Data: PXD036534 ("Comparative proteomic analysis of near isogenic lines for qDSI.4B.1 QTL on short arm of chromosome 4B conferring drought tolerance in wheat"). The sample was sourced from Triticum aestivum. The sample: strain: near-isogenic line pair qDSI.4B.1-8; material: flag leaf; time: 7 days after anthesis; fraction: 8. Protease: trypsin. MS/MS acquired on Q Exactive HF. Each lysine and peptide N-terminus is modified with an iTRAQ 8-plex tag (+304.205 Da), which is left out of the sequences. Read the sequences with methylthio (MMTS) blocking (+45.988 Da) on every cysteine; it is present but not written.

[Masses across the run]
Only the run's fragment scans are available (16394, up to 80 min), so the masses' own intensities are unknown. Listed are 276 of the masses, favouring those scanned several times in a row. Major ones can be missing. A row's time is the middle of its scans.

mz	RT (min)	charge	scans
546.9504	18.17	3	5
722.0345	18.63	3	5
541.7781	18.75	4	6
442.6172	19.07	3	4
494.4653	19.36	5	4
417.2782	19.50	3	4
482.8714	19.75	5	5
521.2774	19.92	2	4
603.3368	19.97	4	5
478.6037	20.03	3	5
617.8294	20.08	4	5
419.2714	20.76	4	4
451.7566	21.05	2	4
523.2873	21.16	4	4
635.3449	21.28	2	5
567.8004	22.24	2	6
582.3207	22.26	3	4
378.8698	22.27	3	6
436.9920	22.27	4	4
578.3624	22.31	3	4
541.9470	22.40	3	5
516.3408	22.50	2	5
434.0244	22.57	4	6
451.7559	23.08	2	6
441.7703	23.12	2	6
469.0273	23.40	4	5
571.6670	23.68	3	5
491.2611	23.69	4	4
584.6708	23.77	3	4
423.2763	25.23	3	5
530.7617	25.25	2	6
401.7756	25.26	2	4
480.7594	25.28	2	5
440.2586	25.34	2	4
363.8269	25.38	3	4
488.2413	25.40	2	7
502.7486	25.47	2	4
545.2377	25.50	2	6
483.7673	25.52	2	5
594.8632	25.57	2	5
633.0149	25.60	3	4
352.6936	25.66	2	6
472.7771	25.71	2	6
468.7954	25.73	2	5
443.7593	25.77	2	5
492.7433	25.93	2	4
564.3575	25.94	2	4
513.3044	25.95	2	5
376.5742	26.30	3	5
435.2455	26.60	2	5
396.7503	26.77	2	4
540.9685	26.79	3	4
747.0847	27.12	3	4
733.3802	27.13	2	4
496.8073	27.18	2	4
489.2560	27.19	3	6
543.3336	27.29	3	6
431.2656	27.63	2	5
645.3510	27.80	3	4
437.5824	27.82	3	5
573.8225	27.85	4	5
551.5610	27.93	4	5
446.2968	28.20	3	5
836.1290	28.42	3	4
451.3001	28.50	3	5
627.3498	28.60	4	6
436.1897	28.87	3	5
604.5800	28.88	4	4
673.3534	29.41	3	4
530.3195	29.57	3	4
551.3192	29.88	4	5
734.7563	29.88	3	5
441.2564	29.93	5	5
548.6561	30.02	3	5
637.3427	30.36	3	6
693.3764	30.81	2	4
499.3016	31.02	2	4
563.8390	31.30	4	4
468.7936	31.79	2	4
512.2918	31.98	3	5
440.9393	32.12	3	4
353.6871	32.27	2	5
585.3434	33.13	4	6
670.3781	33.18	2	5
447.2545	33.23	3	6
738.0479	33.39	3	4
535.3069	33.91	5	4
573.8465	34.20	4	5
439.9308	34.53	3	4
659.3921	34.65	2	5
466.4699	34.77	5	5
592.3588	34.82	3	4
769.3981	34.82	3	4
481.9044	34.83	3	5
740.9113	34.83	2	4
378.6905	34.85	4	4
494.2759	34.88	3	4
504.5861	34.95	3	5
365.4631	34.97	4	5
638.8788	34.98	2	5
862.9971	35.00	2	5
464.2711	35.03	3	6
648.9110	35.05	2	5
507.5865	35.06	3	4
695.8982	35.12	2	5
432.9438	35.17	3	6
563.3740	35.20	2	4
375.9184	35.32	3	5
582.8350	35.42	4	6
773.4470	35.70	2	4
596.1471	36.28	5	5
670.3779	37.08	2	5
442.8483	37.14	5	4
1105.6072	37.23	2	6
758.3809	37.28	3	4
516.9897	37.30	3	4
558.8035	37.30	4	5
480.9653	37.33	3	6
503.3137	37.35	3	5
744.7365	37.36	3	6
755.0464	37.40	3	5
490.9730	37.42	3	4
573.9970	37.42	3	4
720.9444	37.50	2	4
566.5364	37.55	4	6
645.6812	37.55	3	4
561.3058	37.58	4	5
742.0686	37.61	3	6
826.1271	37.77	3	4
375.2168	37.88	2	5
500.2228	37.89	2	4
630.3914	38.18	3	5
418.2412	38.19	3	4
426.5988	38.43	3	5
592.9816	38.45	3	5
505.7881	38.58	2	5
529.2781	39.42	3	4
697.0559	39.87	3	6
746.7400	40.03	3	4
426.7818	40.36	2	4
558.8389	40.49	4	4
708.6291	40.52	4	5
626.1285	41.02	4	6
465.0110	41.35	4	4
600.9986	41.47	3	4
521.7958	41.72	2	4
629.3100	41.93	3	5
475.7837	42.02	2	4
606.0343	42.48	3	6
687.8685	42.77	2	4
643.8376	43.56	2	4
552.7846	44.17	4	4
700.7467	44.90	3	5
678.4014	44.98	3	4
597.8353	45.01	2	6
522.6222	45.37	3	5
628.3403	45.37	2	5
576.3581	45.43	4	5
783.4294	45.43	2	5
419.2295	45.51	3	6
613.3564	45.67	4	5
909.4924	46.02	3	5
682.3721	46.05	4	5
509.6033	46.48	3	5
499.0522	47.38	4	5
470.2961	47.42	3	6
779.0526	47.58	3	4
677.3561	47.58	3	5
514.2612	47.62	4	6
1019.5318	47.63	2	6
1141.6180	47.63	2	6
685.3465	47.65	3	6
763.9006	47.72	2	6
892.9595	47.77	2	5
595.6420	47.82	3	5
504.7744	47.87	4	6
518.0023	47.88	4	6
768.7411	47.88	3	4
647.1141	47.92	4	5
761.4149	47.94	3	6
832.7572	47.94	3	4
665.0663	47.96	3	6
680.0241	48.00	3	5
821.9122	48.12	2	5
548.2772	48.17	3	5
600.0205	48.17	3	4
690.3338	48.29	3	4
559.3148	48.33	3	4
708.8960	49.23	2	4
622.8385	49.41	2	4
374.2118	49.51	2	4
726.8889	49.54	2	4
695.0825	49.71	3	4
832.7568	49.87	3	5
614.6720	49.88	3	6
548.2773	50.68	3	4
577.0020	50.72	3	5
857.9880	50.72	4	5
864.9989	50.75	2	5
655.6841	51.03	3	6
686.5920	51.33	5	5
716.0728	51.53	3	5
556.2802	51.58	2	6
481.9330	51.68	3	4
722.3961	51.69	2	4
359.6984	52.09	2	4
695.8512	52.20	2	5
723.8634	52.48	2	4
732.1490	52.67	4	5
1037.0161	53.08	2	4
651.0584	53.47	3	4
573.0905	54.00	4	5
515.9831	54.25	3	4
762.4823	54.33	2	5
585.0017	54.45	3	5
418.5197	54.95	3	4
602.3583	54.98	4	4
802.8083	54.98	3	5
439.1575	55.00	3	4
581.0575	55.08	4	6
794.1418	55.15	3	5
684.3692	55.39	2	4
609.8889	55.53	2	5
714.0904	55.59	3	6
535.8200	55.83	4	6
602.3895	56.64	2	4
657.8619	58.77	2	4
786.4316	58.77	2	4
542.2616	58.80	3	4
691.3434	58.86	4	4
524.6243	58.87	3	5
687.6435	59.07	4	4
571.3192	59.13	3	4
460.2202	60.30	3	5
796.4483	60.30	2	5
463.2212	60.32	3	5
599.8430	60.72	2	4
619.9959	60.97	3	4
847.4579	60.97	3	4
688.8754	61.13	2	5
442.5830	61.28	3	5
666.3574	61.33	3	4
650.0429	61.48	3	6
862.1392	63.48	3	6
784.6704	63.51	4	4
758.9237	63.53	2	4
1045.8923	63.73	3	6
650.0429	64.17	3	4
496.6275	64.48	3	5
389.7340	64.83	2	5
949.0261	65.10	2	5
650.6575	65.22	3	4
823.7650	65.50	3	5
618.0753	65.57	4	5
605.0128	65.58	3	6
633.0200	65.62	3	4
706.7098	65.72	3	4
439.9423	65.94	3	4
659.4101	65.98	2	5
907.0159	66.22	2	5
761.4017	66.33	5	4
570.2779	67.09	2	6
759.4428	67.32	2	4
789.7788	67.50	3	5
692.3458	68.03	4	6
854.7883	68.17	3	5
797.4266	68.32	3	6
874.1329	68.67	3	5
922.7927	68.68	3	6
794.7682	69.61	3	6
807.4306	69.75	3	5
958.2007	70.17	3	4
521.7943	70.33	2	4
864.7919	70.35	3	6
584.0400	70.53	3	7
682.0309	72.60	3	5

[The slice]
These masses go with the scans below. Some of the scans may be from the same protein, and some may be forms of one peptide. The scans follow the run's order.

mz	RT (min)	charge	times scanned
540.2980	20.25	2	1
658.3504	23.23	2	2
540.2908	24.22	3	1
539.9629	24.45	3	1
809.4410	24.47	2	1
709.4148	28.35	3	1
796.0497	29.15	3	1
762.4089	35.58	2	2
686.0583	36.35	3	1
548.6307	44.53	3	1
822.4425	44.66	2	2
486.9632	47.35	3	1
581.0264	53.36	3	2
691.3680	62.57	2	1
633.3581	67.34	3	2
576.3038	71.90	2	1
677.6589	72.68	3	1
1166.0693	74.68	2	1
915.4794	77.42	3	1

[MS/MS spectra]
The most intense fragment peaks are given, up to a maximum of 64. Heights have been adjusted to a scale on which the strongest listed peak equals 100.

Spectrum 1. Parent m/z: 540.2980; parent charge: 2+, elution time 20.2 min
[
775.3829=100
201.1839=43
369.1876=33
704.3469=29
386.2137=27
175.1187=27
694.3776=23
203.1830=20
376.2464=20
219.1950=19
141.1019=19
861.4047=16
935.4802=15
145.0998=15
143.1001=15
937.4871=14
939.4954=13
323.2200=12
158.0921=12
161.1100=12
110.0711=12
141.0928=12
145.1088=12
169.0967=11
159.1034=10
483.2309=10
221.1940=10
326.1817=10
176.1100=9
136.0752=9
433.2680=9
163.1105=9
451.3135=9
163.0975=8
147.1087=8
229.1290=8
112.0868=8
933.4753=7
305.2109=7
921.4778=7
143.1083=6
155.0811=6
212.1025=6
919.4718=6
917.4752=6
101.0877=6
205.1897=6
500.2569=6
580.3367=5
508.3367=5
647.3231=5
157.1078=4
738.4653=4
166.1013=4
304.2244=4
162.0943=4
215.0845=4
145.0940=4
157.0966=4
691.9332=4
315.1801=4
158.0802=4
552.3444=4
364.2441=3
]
Identified fragments: 112.0868 is immonium R-NH3, 157.1078 is y1-H2O, 158.0921 is y1-NH3, 175.1187 is y1, 212.1025 is PGG internal, 305.2109 is tag ion, 369.1876 is y4-NH3, 376.2464 is b1, 386.2137 is y4, 433.2680 is b2, 483.2309 is y5-NH3, 500.2569 is y5, 552.3444 is a3, 580.3367 is b3, 647.3231 is y6, 694.3776 is b4, 704.3469 is y7
Assignment: AGFNPGGR
Confidence: high
From: Protein LOW PSII ACCUMULATION 2, chloroplastic (CFC21_082219, A0A9R1L4V5)

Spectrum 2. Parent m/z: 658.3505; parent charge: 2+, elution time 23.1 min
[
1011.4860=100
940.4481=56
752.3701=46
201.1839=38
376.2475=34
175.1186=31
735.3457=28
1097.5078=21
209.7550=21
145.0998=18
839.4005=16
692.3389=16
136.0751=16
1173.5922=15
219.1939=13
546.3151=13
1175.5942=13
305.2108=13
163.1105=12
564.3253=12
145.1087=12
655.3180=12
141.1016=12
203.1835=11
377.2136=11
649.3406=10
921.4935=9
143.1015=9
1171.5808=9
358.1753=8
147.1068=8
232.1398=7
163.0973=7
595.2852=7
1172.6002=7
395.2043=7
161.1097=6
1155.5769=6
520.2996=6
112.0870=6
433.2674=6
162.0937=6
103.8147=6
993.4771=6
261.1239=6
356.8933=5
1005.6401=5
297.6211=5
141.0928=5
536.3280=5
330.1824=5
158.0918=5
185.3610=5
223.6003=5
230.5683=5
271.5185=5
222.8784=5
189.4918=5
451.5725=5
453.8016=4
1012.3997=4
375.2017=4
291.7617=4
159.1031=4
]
Identified fragments: 112.0870 is immonium R-NH3, 136.0751 is immonium Y, 158.0918 is y1-NH3, 175.1186 is y1, 232.1398 is y2, 305.2108 is tag ion, 358.1753 is PPY internal, 376.2475 is b1, 395.2043 is y3, 536.3280 is a3, 546.3151 is b3-H2O, 564.3253 is b3, 649.3406 is precursor-H2O++, 655.3180 is y5, 735.3457 is y6-NH3, 752.3701 is y6, 839.4005 is y7, 921.4935 is b6, 940.4481 is y8
Assignment: ATSPPYYGR
Confidence: high
From: chitinase (CFC21_011793, A0A9R1DPJ5)

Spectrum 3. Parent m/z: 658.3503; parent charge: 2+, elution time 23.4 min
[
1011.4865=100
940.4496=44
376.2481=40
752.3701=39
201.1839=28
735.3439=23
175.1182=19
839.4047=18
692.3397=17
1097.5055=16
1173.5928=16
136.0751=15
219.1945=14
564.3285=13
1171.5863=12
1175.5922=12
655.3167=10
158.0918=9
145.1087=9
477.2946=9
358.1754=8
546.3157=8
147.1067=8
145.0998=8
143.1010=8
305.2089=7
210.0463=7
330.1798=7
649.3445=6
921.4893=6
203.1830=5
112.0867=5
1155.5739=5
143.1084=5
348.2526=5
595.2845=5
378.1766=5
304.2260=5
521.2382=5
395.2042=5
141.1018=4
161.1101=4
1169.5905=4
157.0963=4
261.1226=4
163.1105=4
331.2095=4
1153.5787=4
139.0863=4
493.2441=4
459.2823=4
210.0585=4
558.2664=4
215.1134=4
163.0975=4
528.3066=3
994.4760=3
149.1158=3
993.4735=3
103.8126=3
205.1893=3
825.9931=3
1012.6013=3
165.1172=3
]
Same precursor as scan 2 and at about the same time. Recurring here: that scan's b3, b6, y1, y3, y5, y6, y7 and y8.
Identified fragments: 112.0867 is immonium R-NH3, 136.0751 is immonium Y, 158.0918 is y1-NH3, 175.1182 is y1, 215.1134 is y2-NH3, 261.1226 is PY internal, 305.2089 is tag ion, 348.2526 is a1, 358.1754 is PPY internal, 376.2481 is b1, 378.1766 is y3-NH3, 395.2042 is y3, 459.2823 is b2-H2O, 477.2946 is b2, 521.2382 is PPYY internal, 546.3157 is b3-H2O, 558.2664 is y4, 564.3285 is b3, 649.3445 is precursor-H2O++, 655.3167 is y5, 735.3439 is y6-NH3, 752.3701 is y6, 839.4047 is y7, 921.4893 is b6, 940.4496 is y8
Assignment: ATSPPYYGR
Confidence: high
From: chitinase (CFC21_011793, A0A9R1DPJ5)

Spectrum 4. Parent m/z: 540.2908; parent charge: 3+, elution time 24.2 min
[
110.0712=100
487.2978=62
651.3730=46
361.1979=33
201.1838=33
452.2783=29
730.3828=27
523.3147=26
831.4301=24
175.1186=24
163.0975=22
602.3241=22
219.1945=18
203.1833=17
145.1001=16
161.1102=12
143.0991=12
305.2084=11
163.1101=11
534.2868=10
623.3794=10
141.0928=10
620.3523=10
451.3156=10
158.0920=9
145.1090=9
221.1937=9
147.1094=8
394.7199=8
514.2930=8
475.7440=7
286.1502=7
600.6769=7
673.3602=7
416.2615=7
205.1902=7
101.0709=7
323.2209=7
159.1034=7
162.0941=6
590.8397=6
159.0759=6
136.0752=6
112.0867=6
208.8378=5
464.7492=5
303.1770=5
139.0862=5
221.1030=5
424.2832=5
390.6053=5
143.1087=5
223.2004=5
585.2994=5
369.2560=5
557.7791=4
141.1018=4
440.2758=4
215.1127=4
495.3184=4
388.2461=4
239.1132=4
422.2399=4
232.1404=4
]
Identified fragments: 101.0709 is immonium Q, 110.0712 is immonium H, 112.0867 is immonium R-NH3, 158.0920 is y1-NH3, 159.0759 is TG internal, 175.1186 is y1, 215.1127 is y2-NH3, 221.1030 is HT-H2O internal, 232.1404 is y2, 239.1132 is HT internal, 286.1502 is y3-NH3, 303.1770 is y3, 394.7199 is b4++, 416.2615 is y4, 424.2832 is a1, 452.2783 is b1, 464.7492 is b6-H2O++, 475.7440 is y10-H2O++, 487.2978 is y5, 495.3184 is a2, 523.3147 is b2, 534.2868 is precursor-H2O+++, 557.7791 is b8-H2O++, 585.2994 is y6-NH3, 602.3241 is y6, 623.3794 is a3, 651.3730 is b3, 673.3602 is y7, 730.3828 is y8, 831.4301 is y9
Assignment: FAQHTGAN(+0.98)AIAGR
Confidence: high
From: Small ribosomal subunit protein uS2 (LOC123093407, W5E2W7)

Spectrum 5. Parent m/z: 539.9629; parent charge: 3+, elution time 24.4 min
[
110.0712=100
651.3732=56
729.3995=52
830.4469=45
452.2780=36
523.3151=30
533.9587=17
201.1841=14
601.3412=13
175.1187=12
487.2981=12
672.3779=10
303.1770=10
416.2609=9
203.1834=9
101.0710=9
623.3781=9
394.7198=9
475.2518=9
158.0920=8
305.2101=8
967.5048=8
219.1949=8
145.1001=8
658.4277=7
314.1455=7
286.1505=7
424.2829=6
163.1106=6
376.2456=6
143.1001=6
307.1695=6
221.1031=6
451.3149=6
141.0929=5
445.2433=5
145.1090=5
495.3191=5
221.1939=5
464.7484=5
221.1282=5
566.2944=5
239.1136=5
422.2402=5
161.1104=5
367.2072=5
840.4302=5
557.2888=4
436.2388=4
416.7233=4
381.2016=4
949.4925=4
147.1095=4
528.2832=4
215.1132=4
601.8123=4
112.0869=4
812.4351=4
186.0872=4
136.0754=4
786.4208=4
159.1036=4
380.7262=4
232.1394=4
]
Relative to scan 4, the neutral mass is about 0.98 Da lighter. Recurring here: that scan's b2, b3, b4++, y1, y2, y3, y4 and y5. Shifted by that mass: that scan's y6 to 601.3412, y7 to 672.3779, y8 to 729.3995, y9 to 830.4469.
Identified fragments: 101.0710 is immonium Q, 110.0712 is immonium H, 112.0869 is immonium R-NH3, 158.0920 is y1-NH3, 175.1187 is y1, 186.0872 is AN internal, 215.1132 is y2-NH3, 221.1031 is HT-H2O internal, 232.1394 is y2, 239.1136 is HT internal, 286.1505 is y3-NH3, 303.1770 is y3, 305.2101 is tag ion, 314.1455 is GANA internal, 394.7198 is b4++, 416.2609 is y4, 424.2829 is a1, 436.2388 is b5-H2O++, 445.2433 is b5++, 452.2780 is b1, 464.7484 is b6-H2O++, 475.2518 is y10-H2O++, 487.2981 is y5, 495.3191 is a2, 523.3151 is b2, 533.9587 is precursor-H2O+++, 557.2888 is b8-H2O++, 566.2944 is b8++, 601.3412 is y6, 601.8123 is b9++, 623.3781 is a3, 651.3732 is b3, 672.3779 is y7, 729.3995 is y8, 812.4351 is y9-H2O, 830.4469 is y9, 949.4925 is y10-H2O, 967.5048 is y10
Assignment: FAQHTGANAIAGR
Confidence: high
From: Small ribosomal subunit protein uS2 (LOC123093407, W5E2W7)

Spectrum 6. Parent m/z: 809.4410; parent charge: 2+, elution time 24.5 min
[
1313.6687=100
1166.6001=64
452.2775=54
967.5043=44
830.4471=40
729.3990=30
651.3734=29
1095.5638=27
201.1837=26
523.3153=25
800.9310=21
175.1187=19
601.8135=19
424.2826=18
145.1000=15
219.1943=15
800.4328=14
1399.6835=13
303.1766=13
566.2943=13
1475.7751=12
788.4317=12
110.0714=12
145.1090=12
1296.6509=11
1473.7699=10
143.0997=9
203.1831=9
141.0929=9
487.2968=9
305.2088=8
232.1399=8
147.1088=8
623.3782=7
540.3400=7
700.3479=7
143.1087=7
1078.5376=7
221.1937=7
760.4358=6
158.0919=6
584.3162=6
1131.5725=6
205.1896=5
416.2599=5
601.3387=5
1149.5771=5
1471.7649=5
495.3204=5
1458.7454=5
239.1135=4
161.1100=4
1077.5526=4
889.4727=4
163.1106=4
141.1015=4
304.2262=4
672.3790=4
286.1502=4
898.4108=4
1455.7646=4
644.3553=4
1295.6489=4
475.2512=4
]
Same neutral mass as scan 5, at another charge and at about the same time. Shared peaks include that scan's y3, y4, y5, y6, y7, y8, y9 and y10.
Identified fragments: 110.0714 is immonium H, 158.0919 is y1-NH3, 175.1187 is y1, 232.1399 is y2, 239.1135 is HT internal, 286.1502 is y3-NH3, 303.1766 is y3, 416.2599 is y4, 424.2826 is a1, 452.2775 is b1, 475.2512 is y10-H2O++, 487.2968 is y5, 495.3204 is a2, 523.3153 is b2, 566.2943 is b8++, 584.3162 is y6-NH3, 601.3387 is y6, 601.8135 is b9++, 623.3782 is a3, 651.3734 is b3, 672.3790 is y7, 729.3990 is y8, 760.4358 is a4, 788.4317 is b4, 800.4328 is precursor-H2O++, 800.9310 is precursor-NH3++, 830.4471 is y9, 889.4727 is b5, 967.5043 is y10, 1077.5526 is y11-H2O, 1078.5376 is y11-NH3, 1095.5638 is y11, 1131.5725 is b8, 1149.5771 is y12-NH3, 1166.6001 is y12
Assignment: FAQHTGANAIAGR
Confidence: high
From: Small ribosomal subunit protein uS2 (LOC123093407, W5E2W7)

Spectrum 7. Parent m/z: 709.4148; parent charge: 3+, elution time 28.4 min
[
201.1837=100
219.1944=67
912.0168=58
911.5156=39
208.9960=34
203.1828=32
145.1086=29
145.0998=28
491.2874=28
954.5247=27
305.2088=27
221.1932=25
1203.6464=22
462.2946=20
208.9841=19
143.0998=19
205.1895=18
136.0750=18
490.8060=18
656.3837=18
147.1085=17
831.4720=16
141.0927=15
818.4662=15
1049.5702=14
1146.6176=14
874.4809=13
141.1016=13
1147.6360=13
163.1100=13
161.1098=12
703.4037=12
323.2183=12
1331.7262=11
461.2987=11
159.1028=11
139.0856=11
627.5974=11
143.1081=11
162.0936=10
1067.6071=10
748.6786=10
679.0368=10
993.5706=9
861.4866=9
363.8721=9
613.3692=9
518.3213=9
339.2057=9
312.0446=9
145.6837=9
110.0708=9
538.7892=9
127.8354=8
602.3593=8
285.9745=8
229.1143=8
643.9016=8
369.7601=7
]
Identified fragments: 305.2088 is tag ion, 462.2946 is b2++, 490.8060 is b3++, 491.2874 is b1, 703.4037 is precursor-H2O+++, 818.4662 is y10++, 1049.5702 is y7, 1146.6176 is y8, 1203.6464 is y9
Assignment: WKGPPKTEEAA
Confidence: low
From: NADH dehydrogenase [ubiquinone] iron-sulfur protein 4, mitochondrial (CAMPLR22A2D_LOCUS1778, A0A7H4LEY4), if the peptide is right

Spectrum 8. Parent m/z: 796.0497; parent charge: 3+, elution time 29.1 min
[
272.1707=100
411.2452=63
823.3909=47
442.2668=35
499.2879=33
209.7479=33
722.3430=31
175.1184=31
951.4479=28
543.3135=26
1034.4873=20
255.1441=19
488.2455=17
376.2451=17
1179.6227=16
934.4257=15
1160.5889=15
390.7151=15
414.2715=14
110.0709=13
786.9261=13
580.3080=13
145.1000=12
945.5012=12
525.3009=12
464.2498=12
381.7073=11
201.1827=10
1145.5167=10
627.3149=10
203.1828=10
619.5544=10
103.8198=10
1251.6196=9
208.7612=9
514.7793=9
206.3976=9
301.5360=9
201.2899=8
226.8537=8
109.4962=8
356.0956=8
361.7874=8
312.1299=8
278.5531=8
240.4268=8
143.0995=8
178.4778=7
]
Identified fragments: 110.0709 is immonium H, 175.1184 is y1, 255.1441 is y2-NH3, 272.1707 is y2, 390.7151 is b5-H2O++, 414.2715 is a1, 442.2668 is b1, 464.2498 is b6-H2O++, 488.2455 is y4, 514.7793 is b7-H2O++, 525.3009 is b2-H2O, 543.3135 is b2, 722.3430 is y6, 823.3909 is y7, 934.4257 is y8-NH3, 945.5012 is b6, 951.4479 is y8, 1034.4873 is y9-CH4SO, 1160.5889 is b8
Assignment: HTPGTFTNQM(+15.99)QTSFSEPR
Confidence: high
From: Small ribosomal subunit protein uS2 (LOC123093407, W5E2W7)

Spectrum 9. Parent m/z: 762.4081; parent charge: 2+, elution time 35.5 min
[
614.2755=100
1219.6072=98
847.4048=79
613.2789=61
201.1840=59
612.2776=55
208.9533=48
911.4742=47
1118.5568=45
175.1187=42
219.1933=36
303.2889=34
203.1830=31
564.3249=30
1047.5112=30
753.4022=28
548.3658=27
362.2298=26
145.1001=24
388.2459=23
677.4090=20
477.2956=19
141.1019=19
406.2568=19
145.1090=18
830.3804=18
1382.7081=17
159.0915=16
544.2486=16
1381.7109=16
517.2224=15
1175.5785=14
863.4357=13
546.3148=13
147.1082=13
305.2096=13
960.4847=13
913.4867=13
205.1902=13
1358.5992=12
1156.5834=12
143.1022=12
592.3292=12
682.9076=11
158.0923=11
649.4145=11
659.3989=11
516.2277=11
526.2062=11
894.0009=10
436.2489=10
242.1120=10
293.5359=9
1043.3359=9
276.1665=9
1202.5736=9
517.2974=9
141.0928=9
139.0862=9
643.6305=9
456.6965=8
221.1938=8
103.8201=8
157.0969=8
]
Identified fragments: 158.0923 is y1-NH3, 159.0915 is immonium W, 175.1187 is y1, 242.1120 is PSG internal, 276.1665 is y2, 305.2096 is tag ion, 406.2568 is b1, 477.2956 is b2, 546.3148 is b3-H2O, 564.3249 is b3, 649.4145 is a4, 659.3989 is b4-H2O, 677.4090 is b4, 753.4022 is precursor-H2O++, 830.3804 is y8-NH3, 847.4048 is y8, 960.4847 is y9, 1047.5112 is y10, 1118.5568 is y11
Assignment: TASLPSGSGWTR
Confidence: high
From: Glucose-6-phosphate 1-dehydrogenase (CFC21_082871, A0A9R1I7Z5)

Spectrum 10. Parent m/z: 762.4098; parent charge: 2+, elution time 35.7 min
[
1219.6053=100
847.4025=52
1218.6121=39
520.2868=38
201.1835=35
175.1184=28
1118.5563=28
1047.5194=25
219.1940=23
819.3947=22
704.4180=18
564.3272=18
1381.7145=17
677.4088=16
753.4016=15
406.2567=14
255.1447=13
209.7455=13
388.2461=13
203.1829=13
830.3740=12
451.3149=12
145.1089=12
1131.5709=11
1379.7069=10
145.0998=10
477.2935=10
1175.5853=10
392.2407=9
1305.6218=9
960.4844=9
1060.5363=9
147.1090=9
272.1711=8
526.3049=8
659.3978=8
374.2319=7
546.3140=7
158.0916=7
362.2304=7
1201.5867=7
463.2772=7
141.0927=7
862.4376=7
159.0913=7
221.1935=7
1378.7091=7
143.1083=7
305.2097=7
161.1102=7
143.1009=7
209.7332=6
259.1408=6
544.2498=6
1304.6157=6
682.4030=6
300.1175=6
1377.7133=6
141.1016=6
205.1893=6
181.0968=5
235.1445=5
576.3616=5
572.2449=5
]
Same precursor as scan 9 and at about the same time. The peaks in common include that scan's b2, b3, b4, y1, y8, y9, y10 and y11.
Identified fragments: 158.0916 is y1-NH3, 159.0913 is immonium W, 175.1184 is y1, 259.1408 is y2-NH3, 305.2097 is tag ion, 406.2567 is b1, 477.2935 is b2, 546.3140 is b3-H2O, 564.3272 is b3, 572.2449 is PSGSGW internal, 659.3978 is b4-H2O, 677.4088 is b4, 753.4016 is precursor-H2O++, 830.3740 is y8-NH3, 847.4025 is y8, 960.4844 is y9, 1047.5194 is y10, 1118.5563 is y11
Assignment: TASLPSGSGWTR
Confidence: fairly high
From: Glucose-6-phosphate 1-dehydrogenase (CFC21_082871, A0A9R1I7Z5)

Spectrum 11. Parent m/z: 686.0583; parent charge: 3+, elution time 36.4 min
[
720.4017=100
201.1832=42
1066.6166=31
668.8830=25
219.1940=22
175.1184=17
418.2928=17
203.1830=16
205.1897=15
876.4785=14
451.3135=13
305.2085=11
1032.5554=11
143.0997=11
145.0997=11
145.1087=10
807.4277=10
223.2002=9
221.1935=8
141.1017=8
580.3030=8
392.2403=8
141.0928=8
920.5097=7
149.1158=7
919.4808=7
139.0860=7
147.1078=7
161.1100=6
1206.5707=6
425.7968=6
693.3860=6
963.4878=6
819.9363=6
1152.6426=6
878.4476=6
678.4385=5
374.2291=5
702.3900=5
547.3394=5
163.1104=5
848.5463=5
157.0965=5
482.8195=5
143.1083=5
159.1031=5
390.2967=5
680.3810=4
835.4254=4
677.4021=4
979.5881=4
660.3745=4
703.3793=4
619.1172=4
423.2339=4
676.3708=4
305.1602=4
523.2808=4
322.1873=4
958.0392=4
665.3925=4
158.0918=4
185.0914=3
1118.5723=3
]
Identified fragments: 158.0918 is y1-NH3, 175.1184 is y1, 305.1602 is y2-NH3, 305.2085 is tag ion, 322.1873 is y2, 390.2967 is a1, 418.2928 is b1, 423.2339 is y3, 425.7968 is b2++, 482.8195 is b3++, 547.3394 is b4++, 660.3745 is b6-NH3++, 668.8830 is b6++, 680.3810 is precursor-NH3+++, 702.3900 is y6-H2O, 703.3793 is y6-NH3, 720.4017 is y6, 819.9363 is y11++, 835.4254 is y7, 963.4878 is y8, 1206.5707 is y10
Assignment: IKNEQDPSLTFR
Confidence: high
From: Succinate dehydrogenase [ubiquinone] iron-sulfur subunit, mitochondrial (LOC123147503, A0A3B6RKB9)
Probable co-eluting peptide: SMGINLK [z=2] - 451.3135 is y1, 523.2808 is b2, 580.3030 is b3, 678.4385 is y3, 693.3860 is b4, 807.4277 is b5, 848.5463 is y5, 920.5097 is b6, 979.5881 is y6

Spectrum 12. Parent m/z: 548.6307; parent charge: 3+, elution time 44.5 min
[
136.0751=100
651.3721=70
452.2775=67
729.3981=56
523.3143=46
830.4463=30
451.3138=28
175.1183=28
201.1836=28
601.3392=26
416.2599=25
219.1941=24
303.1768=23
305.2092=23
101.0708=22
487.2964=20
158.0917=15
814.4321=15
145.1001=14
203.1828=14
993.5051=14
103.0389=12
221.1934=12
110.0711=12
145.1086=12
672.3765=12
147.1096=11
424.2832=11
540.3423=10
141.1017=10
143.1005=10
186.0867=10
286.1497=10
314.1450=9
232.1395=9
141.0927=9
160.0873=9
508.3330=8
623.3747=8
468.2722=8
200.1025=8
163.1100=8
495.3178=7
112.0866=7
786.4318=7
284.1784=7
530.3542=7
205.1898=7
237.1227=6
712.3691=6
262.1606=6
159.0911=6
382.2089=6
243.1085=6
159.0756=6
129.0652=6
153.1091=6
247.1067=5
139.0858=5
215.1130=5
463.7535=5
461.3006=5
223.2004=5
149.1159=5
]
Identified fragments: 101.0708 is immonium Q, 112.0866 is immonium R-NH3, 129.0652 is GA internal, 136.0751 is immonium Y, 158.0917 is y1-NH3, 159.0756 is TG internal, 175.1183 is y1, 186.0867 is AN internal, 200.1025 is AQ internal, 215.1130 is y2-NH3, 232.1395 is y2, 243.1085 is GAN internal, 286.1497 is y3-NH3, 303.1768 is y3, 305.2092 is tag ion, 314.1450 is GANA internal, 416.2599 is y4, 424.2832 is a1, 452.2775 is b1, 487.2964 is y5, 495.3178 is a2, 523.3143 is b2, 601.3392 is y6, 623.3747 is a3, 651.3721 is b3, 672.3765 is y7, 712.3691 is y8-NH3, 729.3981 is y8, 814.4321 is b4, 830.4463 is y9, 993.5051 is y10
Assignment: FAQYTGANAIAGR
Confidence: high
From: a variant or close relative of Small ribosomal subunit protein uS2 (LOC123093407, W5E2W7)

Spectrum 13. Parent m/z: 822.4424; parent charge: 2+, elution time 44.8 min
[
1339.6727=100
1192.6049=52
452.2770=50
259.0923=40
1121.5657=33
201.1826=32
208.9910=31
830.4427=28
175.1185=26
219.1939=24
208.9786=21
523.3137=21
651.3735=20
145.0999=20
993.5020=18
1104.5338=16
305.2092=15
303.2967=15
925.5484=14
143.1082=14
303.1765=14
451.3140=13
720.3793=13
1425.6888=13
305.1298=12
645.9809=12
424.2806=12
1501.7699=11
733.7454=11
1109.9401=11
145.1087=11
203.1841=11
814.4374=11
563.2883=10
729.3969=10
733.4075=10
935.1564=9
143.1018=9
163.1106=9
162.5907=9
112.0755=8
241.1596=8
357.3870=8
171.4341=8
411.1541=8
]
Same neutral mass as scan 12, at another charge and at about the same time. Shared peaks include that scan's b2, b3, b4, y1, y3, y8, y9 and y10.
Identified fragments: 175.1185 is y1, 303.1765 is y3, 305.2092 is tag ion, 424.2806 is a1, 452.2770 is b1, 523.3137 is b2, 651.3735 is b3, 729.3969 is y8, 814.4374 is b4, 830.4427 is y9, 993.5020 is y10, 1104.5338 is y11-NH3, 1121.5657 is y11, 1192.6049 is y12
Assignment: FAQYTGANAIAGR
Confidence: high
From: a variant or close relative of Small ribosomal subunit protein uS2 (LOC123093407, W5E2W7)

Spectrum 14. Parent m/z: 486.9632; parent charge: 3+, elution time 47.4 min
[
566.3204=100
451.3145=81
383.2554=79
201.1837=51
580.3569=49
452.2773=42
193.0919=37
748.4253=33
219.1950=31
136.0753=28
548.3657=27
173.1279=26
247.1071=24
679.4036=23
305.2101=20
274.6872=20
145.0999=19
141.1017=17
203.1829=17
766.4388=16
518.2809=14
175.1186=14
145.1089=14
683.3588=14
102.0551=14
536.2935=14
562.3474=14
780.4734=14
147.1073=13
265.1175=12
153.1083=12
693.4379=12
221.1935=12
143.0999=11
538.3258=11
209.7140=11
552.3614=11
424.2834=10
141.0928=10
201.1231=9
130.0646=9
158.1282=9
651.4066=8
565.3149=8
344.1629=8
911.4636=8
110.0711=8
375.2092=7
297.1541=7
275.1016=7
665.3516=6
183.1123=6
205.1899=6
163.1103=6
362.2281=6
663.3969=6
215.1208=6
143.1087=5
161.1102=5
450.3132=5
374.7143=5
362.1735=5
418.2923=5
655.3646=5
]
Identified fragments: 102.0551 is immonium E, 305.2101 is tag ion, 424.2834 is a1, 451.3145 is y1, 452.2773 is b1, 538.3258 is a2, 562.3474 is y2-H2O, 566.3204 is b2, 580.3569 is y2, 651.4066 is a3, 679.4036 is b3, 693.4379 is y3, 748.4253 is b4-H2O, 766.4388 is b4, 780.4734 is y4
Assignment: FNISIEK
Confidence: high
From: Small ribosomal subunit protein uS3c (rps3, Q95H49)

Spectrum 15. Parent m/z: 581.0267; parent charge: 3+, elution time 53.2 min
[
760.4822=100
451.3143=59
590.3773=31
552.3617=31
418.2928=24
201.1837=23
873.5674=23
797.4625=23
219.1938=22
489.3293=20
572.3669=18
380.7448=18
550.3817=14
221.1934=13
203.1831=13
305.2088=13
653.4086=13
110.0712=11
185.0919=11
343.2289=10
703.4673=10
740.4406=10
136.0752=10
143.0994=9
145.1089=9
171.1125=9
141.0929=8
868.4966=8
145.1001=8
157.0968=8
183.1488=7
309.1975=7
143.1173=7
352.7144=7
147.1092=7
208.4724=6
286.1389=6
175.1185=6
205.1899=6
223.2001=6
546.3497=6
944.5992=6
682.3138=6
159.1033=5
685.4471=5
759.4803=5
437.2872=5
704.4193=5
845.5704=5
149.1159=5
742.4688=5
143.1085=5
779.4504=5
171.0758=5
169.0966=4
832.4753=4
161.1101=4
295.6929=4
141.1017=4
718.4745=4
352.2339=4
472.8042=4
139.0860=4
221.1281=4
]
Identified fragments: 143.1173 is LG-CO internal, 171.1125 is LG internal, 305.2088 is tag ion, 418.2928 is b1, 451.3143 is y1, 489.3293 is b2, 552.3617 is y2, 572.3669 is b3-H2O, 590.3773 is b3, 653.4086 is y3, 685.4471 is b4-H2O, 703.4673 is b4, 740.4406 is y4, 742.4688 is b5-H2O, 760.4822 is b5, 779.4504 is y5-H2O, 797.4625 is y5, 845.5704 is a6, 868.4966 is y6, 873.5674 is b6, 944.5992 is b7
Assignment: LATLGLAGSTTK
Confidence: high
From: Acyl-coenzyme A oxidase 4, peroxisomal (LOC123180627, W5ALC0)

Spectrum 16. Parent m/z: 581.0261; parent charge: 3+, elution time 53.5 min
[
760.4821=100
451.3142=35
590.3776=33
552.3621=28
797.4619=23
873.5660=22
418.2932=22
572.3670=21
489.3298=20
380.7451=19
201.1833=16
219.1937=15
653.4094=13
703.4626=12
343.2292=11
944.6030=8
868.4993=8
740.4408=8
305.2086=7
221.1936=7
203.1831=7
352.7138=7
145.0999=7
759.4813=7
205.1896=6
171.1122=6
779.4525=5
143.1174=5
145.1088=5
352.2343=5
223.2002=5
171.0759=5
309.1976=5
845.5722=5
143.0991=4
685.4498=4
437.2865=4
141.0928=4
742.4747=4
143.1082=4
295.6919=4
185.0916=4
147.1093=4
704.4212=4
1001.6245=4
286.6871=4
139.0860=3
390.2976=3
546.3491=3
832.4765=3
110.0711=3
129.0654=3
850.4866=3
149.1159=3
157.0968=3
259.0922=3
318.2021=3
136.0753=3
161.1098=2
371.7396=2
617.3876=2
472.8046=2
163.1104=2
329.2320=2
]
The same precursor as scan 15 and at about the same time. Shared peaks include that scan's b6, b7, y1, y2, y3, y4, y5 and y6.
Identified fragments: 129.0654 is AG internal, 143.1174 is LG-CO internal, 171.1122 is LG internal, 305.2086 is tag ion, 318.2021 is y3-H2O++, 390.2976 is a1, 418.2932 is b1, 451.3142 is y1, 489.3298 is b2, 552.3621 is y2, 572.3670 is b3-H2O, 590.3776 is b3, 653.4094 is y3, 685.4498 is b4-H2O, 703.4626 is b4, 740.4408 is y4, 742.4747 is b5-H2O, 760.4821 is b5, 779.4525 is y5-H2O, 797.4619 is y5, 845.5722 is a6, 850.4866 is y6-H2O, 868.4993 is y6, 873.5660 is b6, 944.6030 is b7, 1001.6245 is b8
Assignment: LATLGLAGSTTK
Confidence: high
From: Acyl-coenzyme A oxidase 4, peroxisomal (LOC123180627, W5ALC0)

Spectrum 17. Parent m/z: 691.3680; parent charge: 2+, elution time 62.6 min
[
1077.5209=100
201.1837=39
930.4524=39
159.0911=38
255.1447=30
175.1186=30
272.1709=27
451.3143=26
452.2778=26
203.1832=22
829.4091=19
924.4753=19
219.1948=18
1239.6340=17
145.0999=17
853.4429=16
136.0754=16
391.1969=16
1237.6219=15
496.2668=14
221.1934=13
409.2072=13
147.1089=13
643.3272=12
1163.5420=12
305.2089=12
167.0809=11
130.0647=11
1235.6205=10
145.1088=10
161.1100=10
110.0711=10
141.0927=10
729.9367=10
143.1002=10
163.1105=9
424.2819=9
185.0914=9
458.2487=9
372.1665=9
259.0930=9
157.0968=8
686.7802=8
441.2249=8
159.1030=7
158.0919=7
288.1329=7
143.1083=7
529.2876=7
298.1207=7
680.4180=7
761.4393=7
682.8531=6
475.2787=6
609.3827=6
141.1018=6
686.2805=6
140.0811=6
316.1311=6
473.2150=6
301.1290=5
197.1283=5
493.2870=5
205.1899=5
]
Identified fragments: 158.0919 is y1-NH3, 159.0911 is immonium W, 175.1186 is y1, 255.1447 is y2-NH3, 272.1709 is y2, 305.2089 is tag ion, 372.1665 is WNA internal, 424.2819 is a1, 441.2249 is y3-NH3, 452.2778 is b1, 458.2487 is y3, 473.2150 is TWNA internal, 529.2876 is y4, 643.3272 is y5, 682.8531 is precursor-NH3++, 829.4091 is y6, 853.4429 is b4, 924.4753 is b5, 930.4524 is y7
Assignment: FTWNAWPR
Confidence: high
From: Protein transport protein SEC23 (CFC21_052323, A0A9R1G9T0)

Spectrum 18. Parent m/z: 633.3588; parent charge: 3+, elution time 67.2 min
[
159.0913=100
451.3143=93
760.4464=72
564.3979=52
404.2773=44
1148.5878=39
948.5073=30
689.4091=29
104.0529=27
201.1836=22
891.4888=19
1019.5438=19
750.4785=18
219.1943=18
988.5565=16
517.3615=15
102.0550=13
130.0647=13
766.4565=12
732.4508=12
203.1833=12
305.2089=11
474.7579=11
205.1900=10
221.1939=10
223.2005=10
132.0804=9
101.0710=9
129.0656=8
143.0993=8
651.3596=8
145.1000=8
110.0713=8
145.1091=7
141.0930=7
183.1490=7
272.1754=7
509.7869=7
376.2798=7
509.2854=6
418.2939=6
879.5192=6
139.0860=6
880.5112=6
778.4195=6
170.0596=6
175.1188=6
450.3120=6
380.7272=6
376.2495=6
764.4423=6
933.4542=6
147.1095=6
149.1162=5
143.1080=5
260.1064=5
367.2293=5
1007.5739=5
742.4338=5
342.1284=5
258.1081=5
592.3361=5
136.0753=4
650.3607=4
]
Identified fragments: 101.0710 is GA-CO internal, 102.0550 is immonium E, 104.0529 is immonium M, 129.0656 is GA internal, 159.0913 is immonium W, 258.1081 is GAE internal, 260.1064 is GAM internal, 305.2089 is tag ion, 367.2293 is y3-NH3++, 376.2798 is a1, 404.2773 is b1, 451.3143 is y1, 517.3615 is b2, 564.3979 is y2, 689.4091 is b4, 732.4508 is a5, 742.4338 is b5-H2O, 750.4785 is y3, 760.4464 is b5, 879.5192 is y4, 891.4888 is b6, 948.5073 is b7, 1007.5739 is y6, 1019.5438 is b8, 1148.5878 is b9
Assignment: VIDGAMGAEWLK
Confidence: high
From: Acetyltransferase component of pyruvate dehydrogenase complex (LOC123164772, A0A3B6THV1)
Probable co-eluting peptide: ATSSIFPLQNVYVR [z=3] - 175.1188 is y1, 650.3607 is y5, 651.3596 is b4, 764.4423 is b5, 778.4195 is y6, 988.5565 is y8

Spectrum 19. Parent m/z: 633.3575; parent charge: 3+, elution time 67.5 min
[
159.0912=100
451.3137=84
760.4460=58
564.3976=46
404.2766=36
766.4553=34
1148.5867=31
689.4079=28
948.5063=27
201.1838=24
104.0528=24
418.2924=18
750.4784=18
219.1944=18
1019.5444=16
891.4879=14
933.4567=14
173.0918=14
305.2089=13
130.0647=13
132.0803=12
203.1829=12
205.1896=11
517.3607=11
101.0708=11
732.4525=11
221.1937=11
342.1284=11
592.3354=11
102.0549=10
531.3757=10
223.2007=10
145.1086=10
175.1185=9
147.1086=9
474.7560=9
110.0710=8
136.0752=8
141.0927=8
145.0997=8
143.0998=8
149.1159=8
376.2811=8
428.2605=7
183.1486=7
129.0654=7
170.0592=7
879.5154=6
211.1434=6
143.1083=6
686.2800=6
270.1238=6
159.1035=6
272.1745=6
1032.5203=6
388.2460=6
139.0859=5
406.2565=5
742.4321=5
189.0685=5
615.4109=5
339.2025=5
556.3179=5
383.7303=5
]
The same precursor as scan 18 and at about the same time. The peaks in common include that scan's b6, b7, b8, b9, y1, y2, y3 and y4.
Identified fragments: 101.0708 is GA-CO internal, 102.0549 is immonium E, 104.0528 is immonium M, 129.0654 is GA internal, 159.0912 is immonium W, 189.0685 is MG internal, 305.2089 is tag ion, 376.2811 is a1, 404.2766 is b1, 451.3137 is y1, 517.3607 is b2, 564.3976 is y2, 689.4079 is b4, 732.4525 is a5, 742.4321 is b5-H2O, 750.4784 is y3, 760.4460 is b5, 879.5154 is y4, 891.4879 is b6, 948.5063 is b7, 1019.5444 is b8, 1148.5867 is b9
Assignment: VIDGAMGAEWLK
Confidence: high
From: Acetyltransferase component of pyruvate dehydrogenase complex (LOC123164772, A0A3B6THV1)

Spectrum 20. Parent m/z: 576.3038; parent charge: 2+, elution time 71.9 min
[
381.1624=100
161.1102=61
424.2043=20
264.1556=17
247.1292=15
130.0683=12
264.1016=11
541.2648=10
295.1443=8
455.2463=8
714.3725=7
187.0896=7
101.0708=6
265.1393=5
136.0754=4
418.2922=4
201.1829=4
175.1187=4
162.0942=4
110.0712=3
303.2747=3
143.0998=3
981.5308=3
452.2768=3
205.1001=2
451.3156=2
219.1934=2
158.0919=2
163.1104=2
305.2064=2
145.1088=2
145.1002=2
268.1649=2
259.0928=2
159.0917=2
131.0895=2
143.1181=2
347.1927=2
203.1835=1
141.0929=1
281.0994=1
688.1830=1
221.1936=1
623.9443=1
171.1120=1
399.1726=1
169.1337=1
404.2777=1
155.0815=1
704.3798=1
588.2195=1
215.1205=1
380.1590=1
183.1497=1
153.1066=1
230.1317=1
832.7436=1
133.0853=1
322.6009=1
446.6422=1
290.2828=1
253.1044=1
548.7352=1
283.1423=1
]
Identified fragments: nothing assigned
Assignment: no reliable match

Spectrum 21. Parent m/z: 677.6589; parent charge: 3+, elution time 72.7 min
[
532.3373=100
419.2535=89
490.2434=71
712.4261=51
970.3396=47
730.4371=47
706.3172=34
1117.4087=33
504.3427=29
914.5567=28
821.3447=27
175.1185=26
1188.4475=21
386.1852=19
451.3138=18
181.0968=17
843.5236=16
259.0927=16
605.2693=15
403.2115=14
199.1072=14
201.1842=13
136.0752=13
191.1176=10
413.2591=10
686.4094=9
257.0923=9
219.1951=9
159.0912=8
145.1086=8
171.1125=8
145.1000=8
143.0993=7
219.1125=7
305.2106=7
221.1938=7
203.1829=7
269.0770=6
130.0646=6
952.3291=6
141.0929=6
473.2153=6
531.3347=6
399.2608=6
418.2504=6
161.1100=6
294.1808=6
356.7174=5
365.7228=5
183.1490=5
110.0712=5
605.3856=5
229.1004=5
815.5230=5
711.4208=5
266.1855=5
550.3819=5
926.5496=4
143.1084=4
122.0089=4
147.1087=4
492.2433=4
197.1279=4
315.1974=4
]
Identified fragments: 171.1125 is PT-CO internal, 175.1185 is y1, 181.0968 is PT-H2O internal, 191.1176 is AF-CO internal, 199.1072 is PT internal, 219.1125 is AF internal, 229.1004 is PM internal, 305.2106 is tag ion, 386.1852 is y3-NH3, 403.2115 is y3, 419.2535 is b1, 473.2153 is y4-NH3, 490.2434 is y4, 504.3427 is a2, 532.3373 is b2, 605.2693 is y5, 706.3172 is y6, 712.4261 is b4-H2O, 730.4371 is b4, 815.5230 is a5, 821.3447 is y7, 843.5236 is b5, 914.5567 is b6, 952.3291 is y8-H2O, 970.3396 is y8, 1117.4087 is y9, 1188.4475 is y10
Assignment: NIPTIAFCDTDSPMR
Confidence: high
From: Small ribosomal subunit protein uS2 (LOC123093407, W5E2W7)

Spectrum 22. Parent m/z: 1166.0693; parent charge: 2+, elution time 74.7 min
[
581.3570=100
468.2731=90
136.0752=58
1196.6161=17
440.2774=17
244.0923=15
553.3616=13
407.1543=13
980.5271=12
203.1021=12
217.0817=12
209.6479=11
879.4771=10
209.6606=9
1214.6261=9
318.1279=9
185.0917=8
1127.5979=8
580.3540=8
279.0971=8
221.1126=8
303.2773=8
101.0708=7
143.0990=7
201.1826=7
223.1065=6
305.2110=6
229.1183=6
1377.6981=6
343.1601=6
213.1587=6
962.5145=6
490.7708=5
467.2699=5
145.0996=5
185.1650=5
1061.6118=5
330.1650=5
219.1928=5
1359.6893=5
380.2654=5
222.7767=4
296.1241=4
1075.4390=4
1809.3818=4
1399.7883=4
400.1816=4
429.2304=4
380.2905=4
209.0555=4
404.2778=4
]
Identified fragments: nothing assigned
Assignment: unassigned

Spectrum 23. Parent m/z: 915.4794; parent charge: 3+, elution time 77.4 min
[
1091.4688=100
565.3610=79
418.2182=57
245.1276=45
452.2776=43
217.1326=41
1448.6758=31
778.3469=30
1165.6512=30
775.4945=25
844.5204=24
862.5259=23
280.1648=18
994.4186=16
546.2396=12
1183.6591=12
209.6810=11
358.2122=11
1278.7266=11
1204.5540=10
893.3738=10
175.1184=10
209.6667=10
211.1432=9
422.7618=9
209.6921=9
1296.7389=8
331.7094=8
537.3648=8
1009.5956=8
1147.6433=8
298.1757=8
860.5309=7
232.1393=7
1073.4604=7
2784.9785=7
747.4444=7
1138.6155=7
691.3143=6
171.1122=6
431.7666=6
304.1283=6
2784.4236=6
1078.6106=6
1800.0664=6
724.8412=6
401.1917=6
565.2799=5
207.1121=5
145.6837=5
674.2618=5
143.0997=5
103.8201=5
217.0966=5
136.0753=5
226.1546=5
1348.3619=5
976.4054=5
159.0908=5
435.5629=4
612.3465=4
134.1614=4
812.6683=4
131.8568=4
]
Identified fragments: 159.0908 is immonium W, 175.1184 is y1, 211.1432 is LP internal, 217.1326 is PF-CO internal, 232.1393 is y2, 245.1276 is PF internal, 280.1648 is PLS-H2O internal, 298.1757 is PLS internal, 358.2122 is LPF internal, 401.1917 is y3-NH3, 418.2182 is y3, 452.2776 is b1, 537.3648 is a2, 546.2396 is y10++, 565.3610 is b2, 691.3143 is y6, 724.8412 is y13++, 775.4945 is b4, 778.3469 is y7, 844.5204 is b5-H2O, 862.5259 is b5, 893.3738 is y8, 976.4054 is y9-H2O, 994.4186 is y9, 1009.5956 is b6, 1073.4604 is y10-H2O, 1078.6106 is b7-H2O, 1091.4688 is y10, 1165.6512 is b8-H2O, 1183.6591 is b8, 1204.5540 is y11, 1278.7266 is b9-H2O, 1296.7389 is b9, 1448.6758 is y13
Assignment: FLPLSFSSLPFLPTDSSADWGR
Confidence: high
From: Anion-transporting ATPase-like domain-containing protein (LOC123145263, A0A3B6QH72)

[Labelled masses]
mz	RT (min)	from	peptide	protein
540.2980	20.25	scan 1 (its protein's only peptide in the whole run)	AGFNPGGR	Protein LOW PSII ACCUMULATION 2, chloroplastic (A0A9R1L4V5) (rests on one peptide)
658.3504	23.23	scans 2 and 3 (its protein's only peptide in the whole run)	ATSPPYYGR	chitinase (A0A9R1DPJ5) (rests on one peptide)
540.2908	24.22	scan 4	FAQHTGAN(+0.98)AIAGR	Small ribosomal subunit protein uS2 (W5E2W7)
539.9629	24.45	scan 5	FAQHTGANAIAGR	Small ribosomal subunit protein uS2 (W5E2W7)
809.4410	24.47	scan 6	FAQHTGANAIAGR	Small ribosomal subunit protein uS2 (W5E2W7)
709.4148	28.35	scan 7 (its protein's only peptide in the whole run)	WKGPPKTEEAA (uncertain)	NADH dehydrogenase [ubiquinone] iron-sulfur protein 4, mitochondrial (A0A7H4LEY4), if the peptide is right (rests on one peptide)
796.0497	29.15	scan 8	HTPGTFTNQM(+15.99)QTSFSEPR	Small ribosomal subunit protein uS2 (W5E2W7)
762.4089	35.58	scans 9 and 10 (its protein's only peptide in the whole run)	TASLPSGSGWTR	Glucose-6-phosphate 1-dehydrogenase (A0A9R1I7Z5) (rests on one peptide)
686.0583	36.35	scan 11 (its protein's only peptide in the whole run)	IKNEQDPSLTFR	Succinate dehydrogenase [ubiquinone] iron-sulfur subunit, mitochondrial (A0A3B6RKB9) (rests on one peptide)
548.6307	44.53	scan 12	FAQYTGANAIAGR	a variant or close relative of Small ribosomal subunit protein uS2 (W5E2W7)
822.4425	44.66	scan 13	FAQYTGANAIAGR	a variant or close relative of Small ribosomal subunit protein uS2 (W5E2W7)
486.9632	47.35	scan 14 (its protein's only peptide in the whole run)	FNISIEK	rps3 (rests on one peptide)
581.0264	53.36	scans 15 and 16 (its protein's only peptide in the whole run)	LATLGLAGSTTK	Acyl-coenzyme A oxidase 4, peroxisomal (W5ALC0) (rests on one peptide)
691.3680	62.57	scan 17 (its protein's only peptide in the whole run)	FTWNAWPR	Protein transport protein SEC23 (A0A9R1G9T0) (rests on one peptide)
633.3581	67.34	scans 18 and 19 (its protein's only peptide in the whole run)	VIDGAMGAEWLK	Acetyltransferase component of pyruvate dehydrogenase complex (A0A3B6THV1) (rests on one peptide)
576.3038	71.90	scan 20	not assigned	-
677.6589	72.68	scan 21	NIPTIAFCDTDSPMR	Small ribosomal subunit protein uS2 (W5E2W7)
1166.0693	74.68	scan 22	not assigned	-
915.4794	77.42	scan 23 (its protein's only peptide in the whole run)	FLPLSFSSLPFLPTDSSADWGR	Anion-transporting ATPase-like domain-containing protein (A0A3B6QH72) (rests on one peptide)

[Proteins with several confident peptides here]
- Scans 4, 5, 6, 8, 12, 13 and 21: 4 peptides of Small ribosomal subunit protein uS2 (LOC123093407, W5E2W7) or of its close relatives.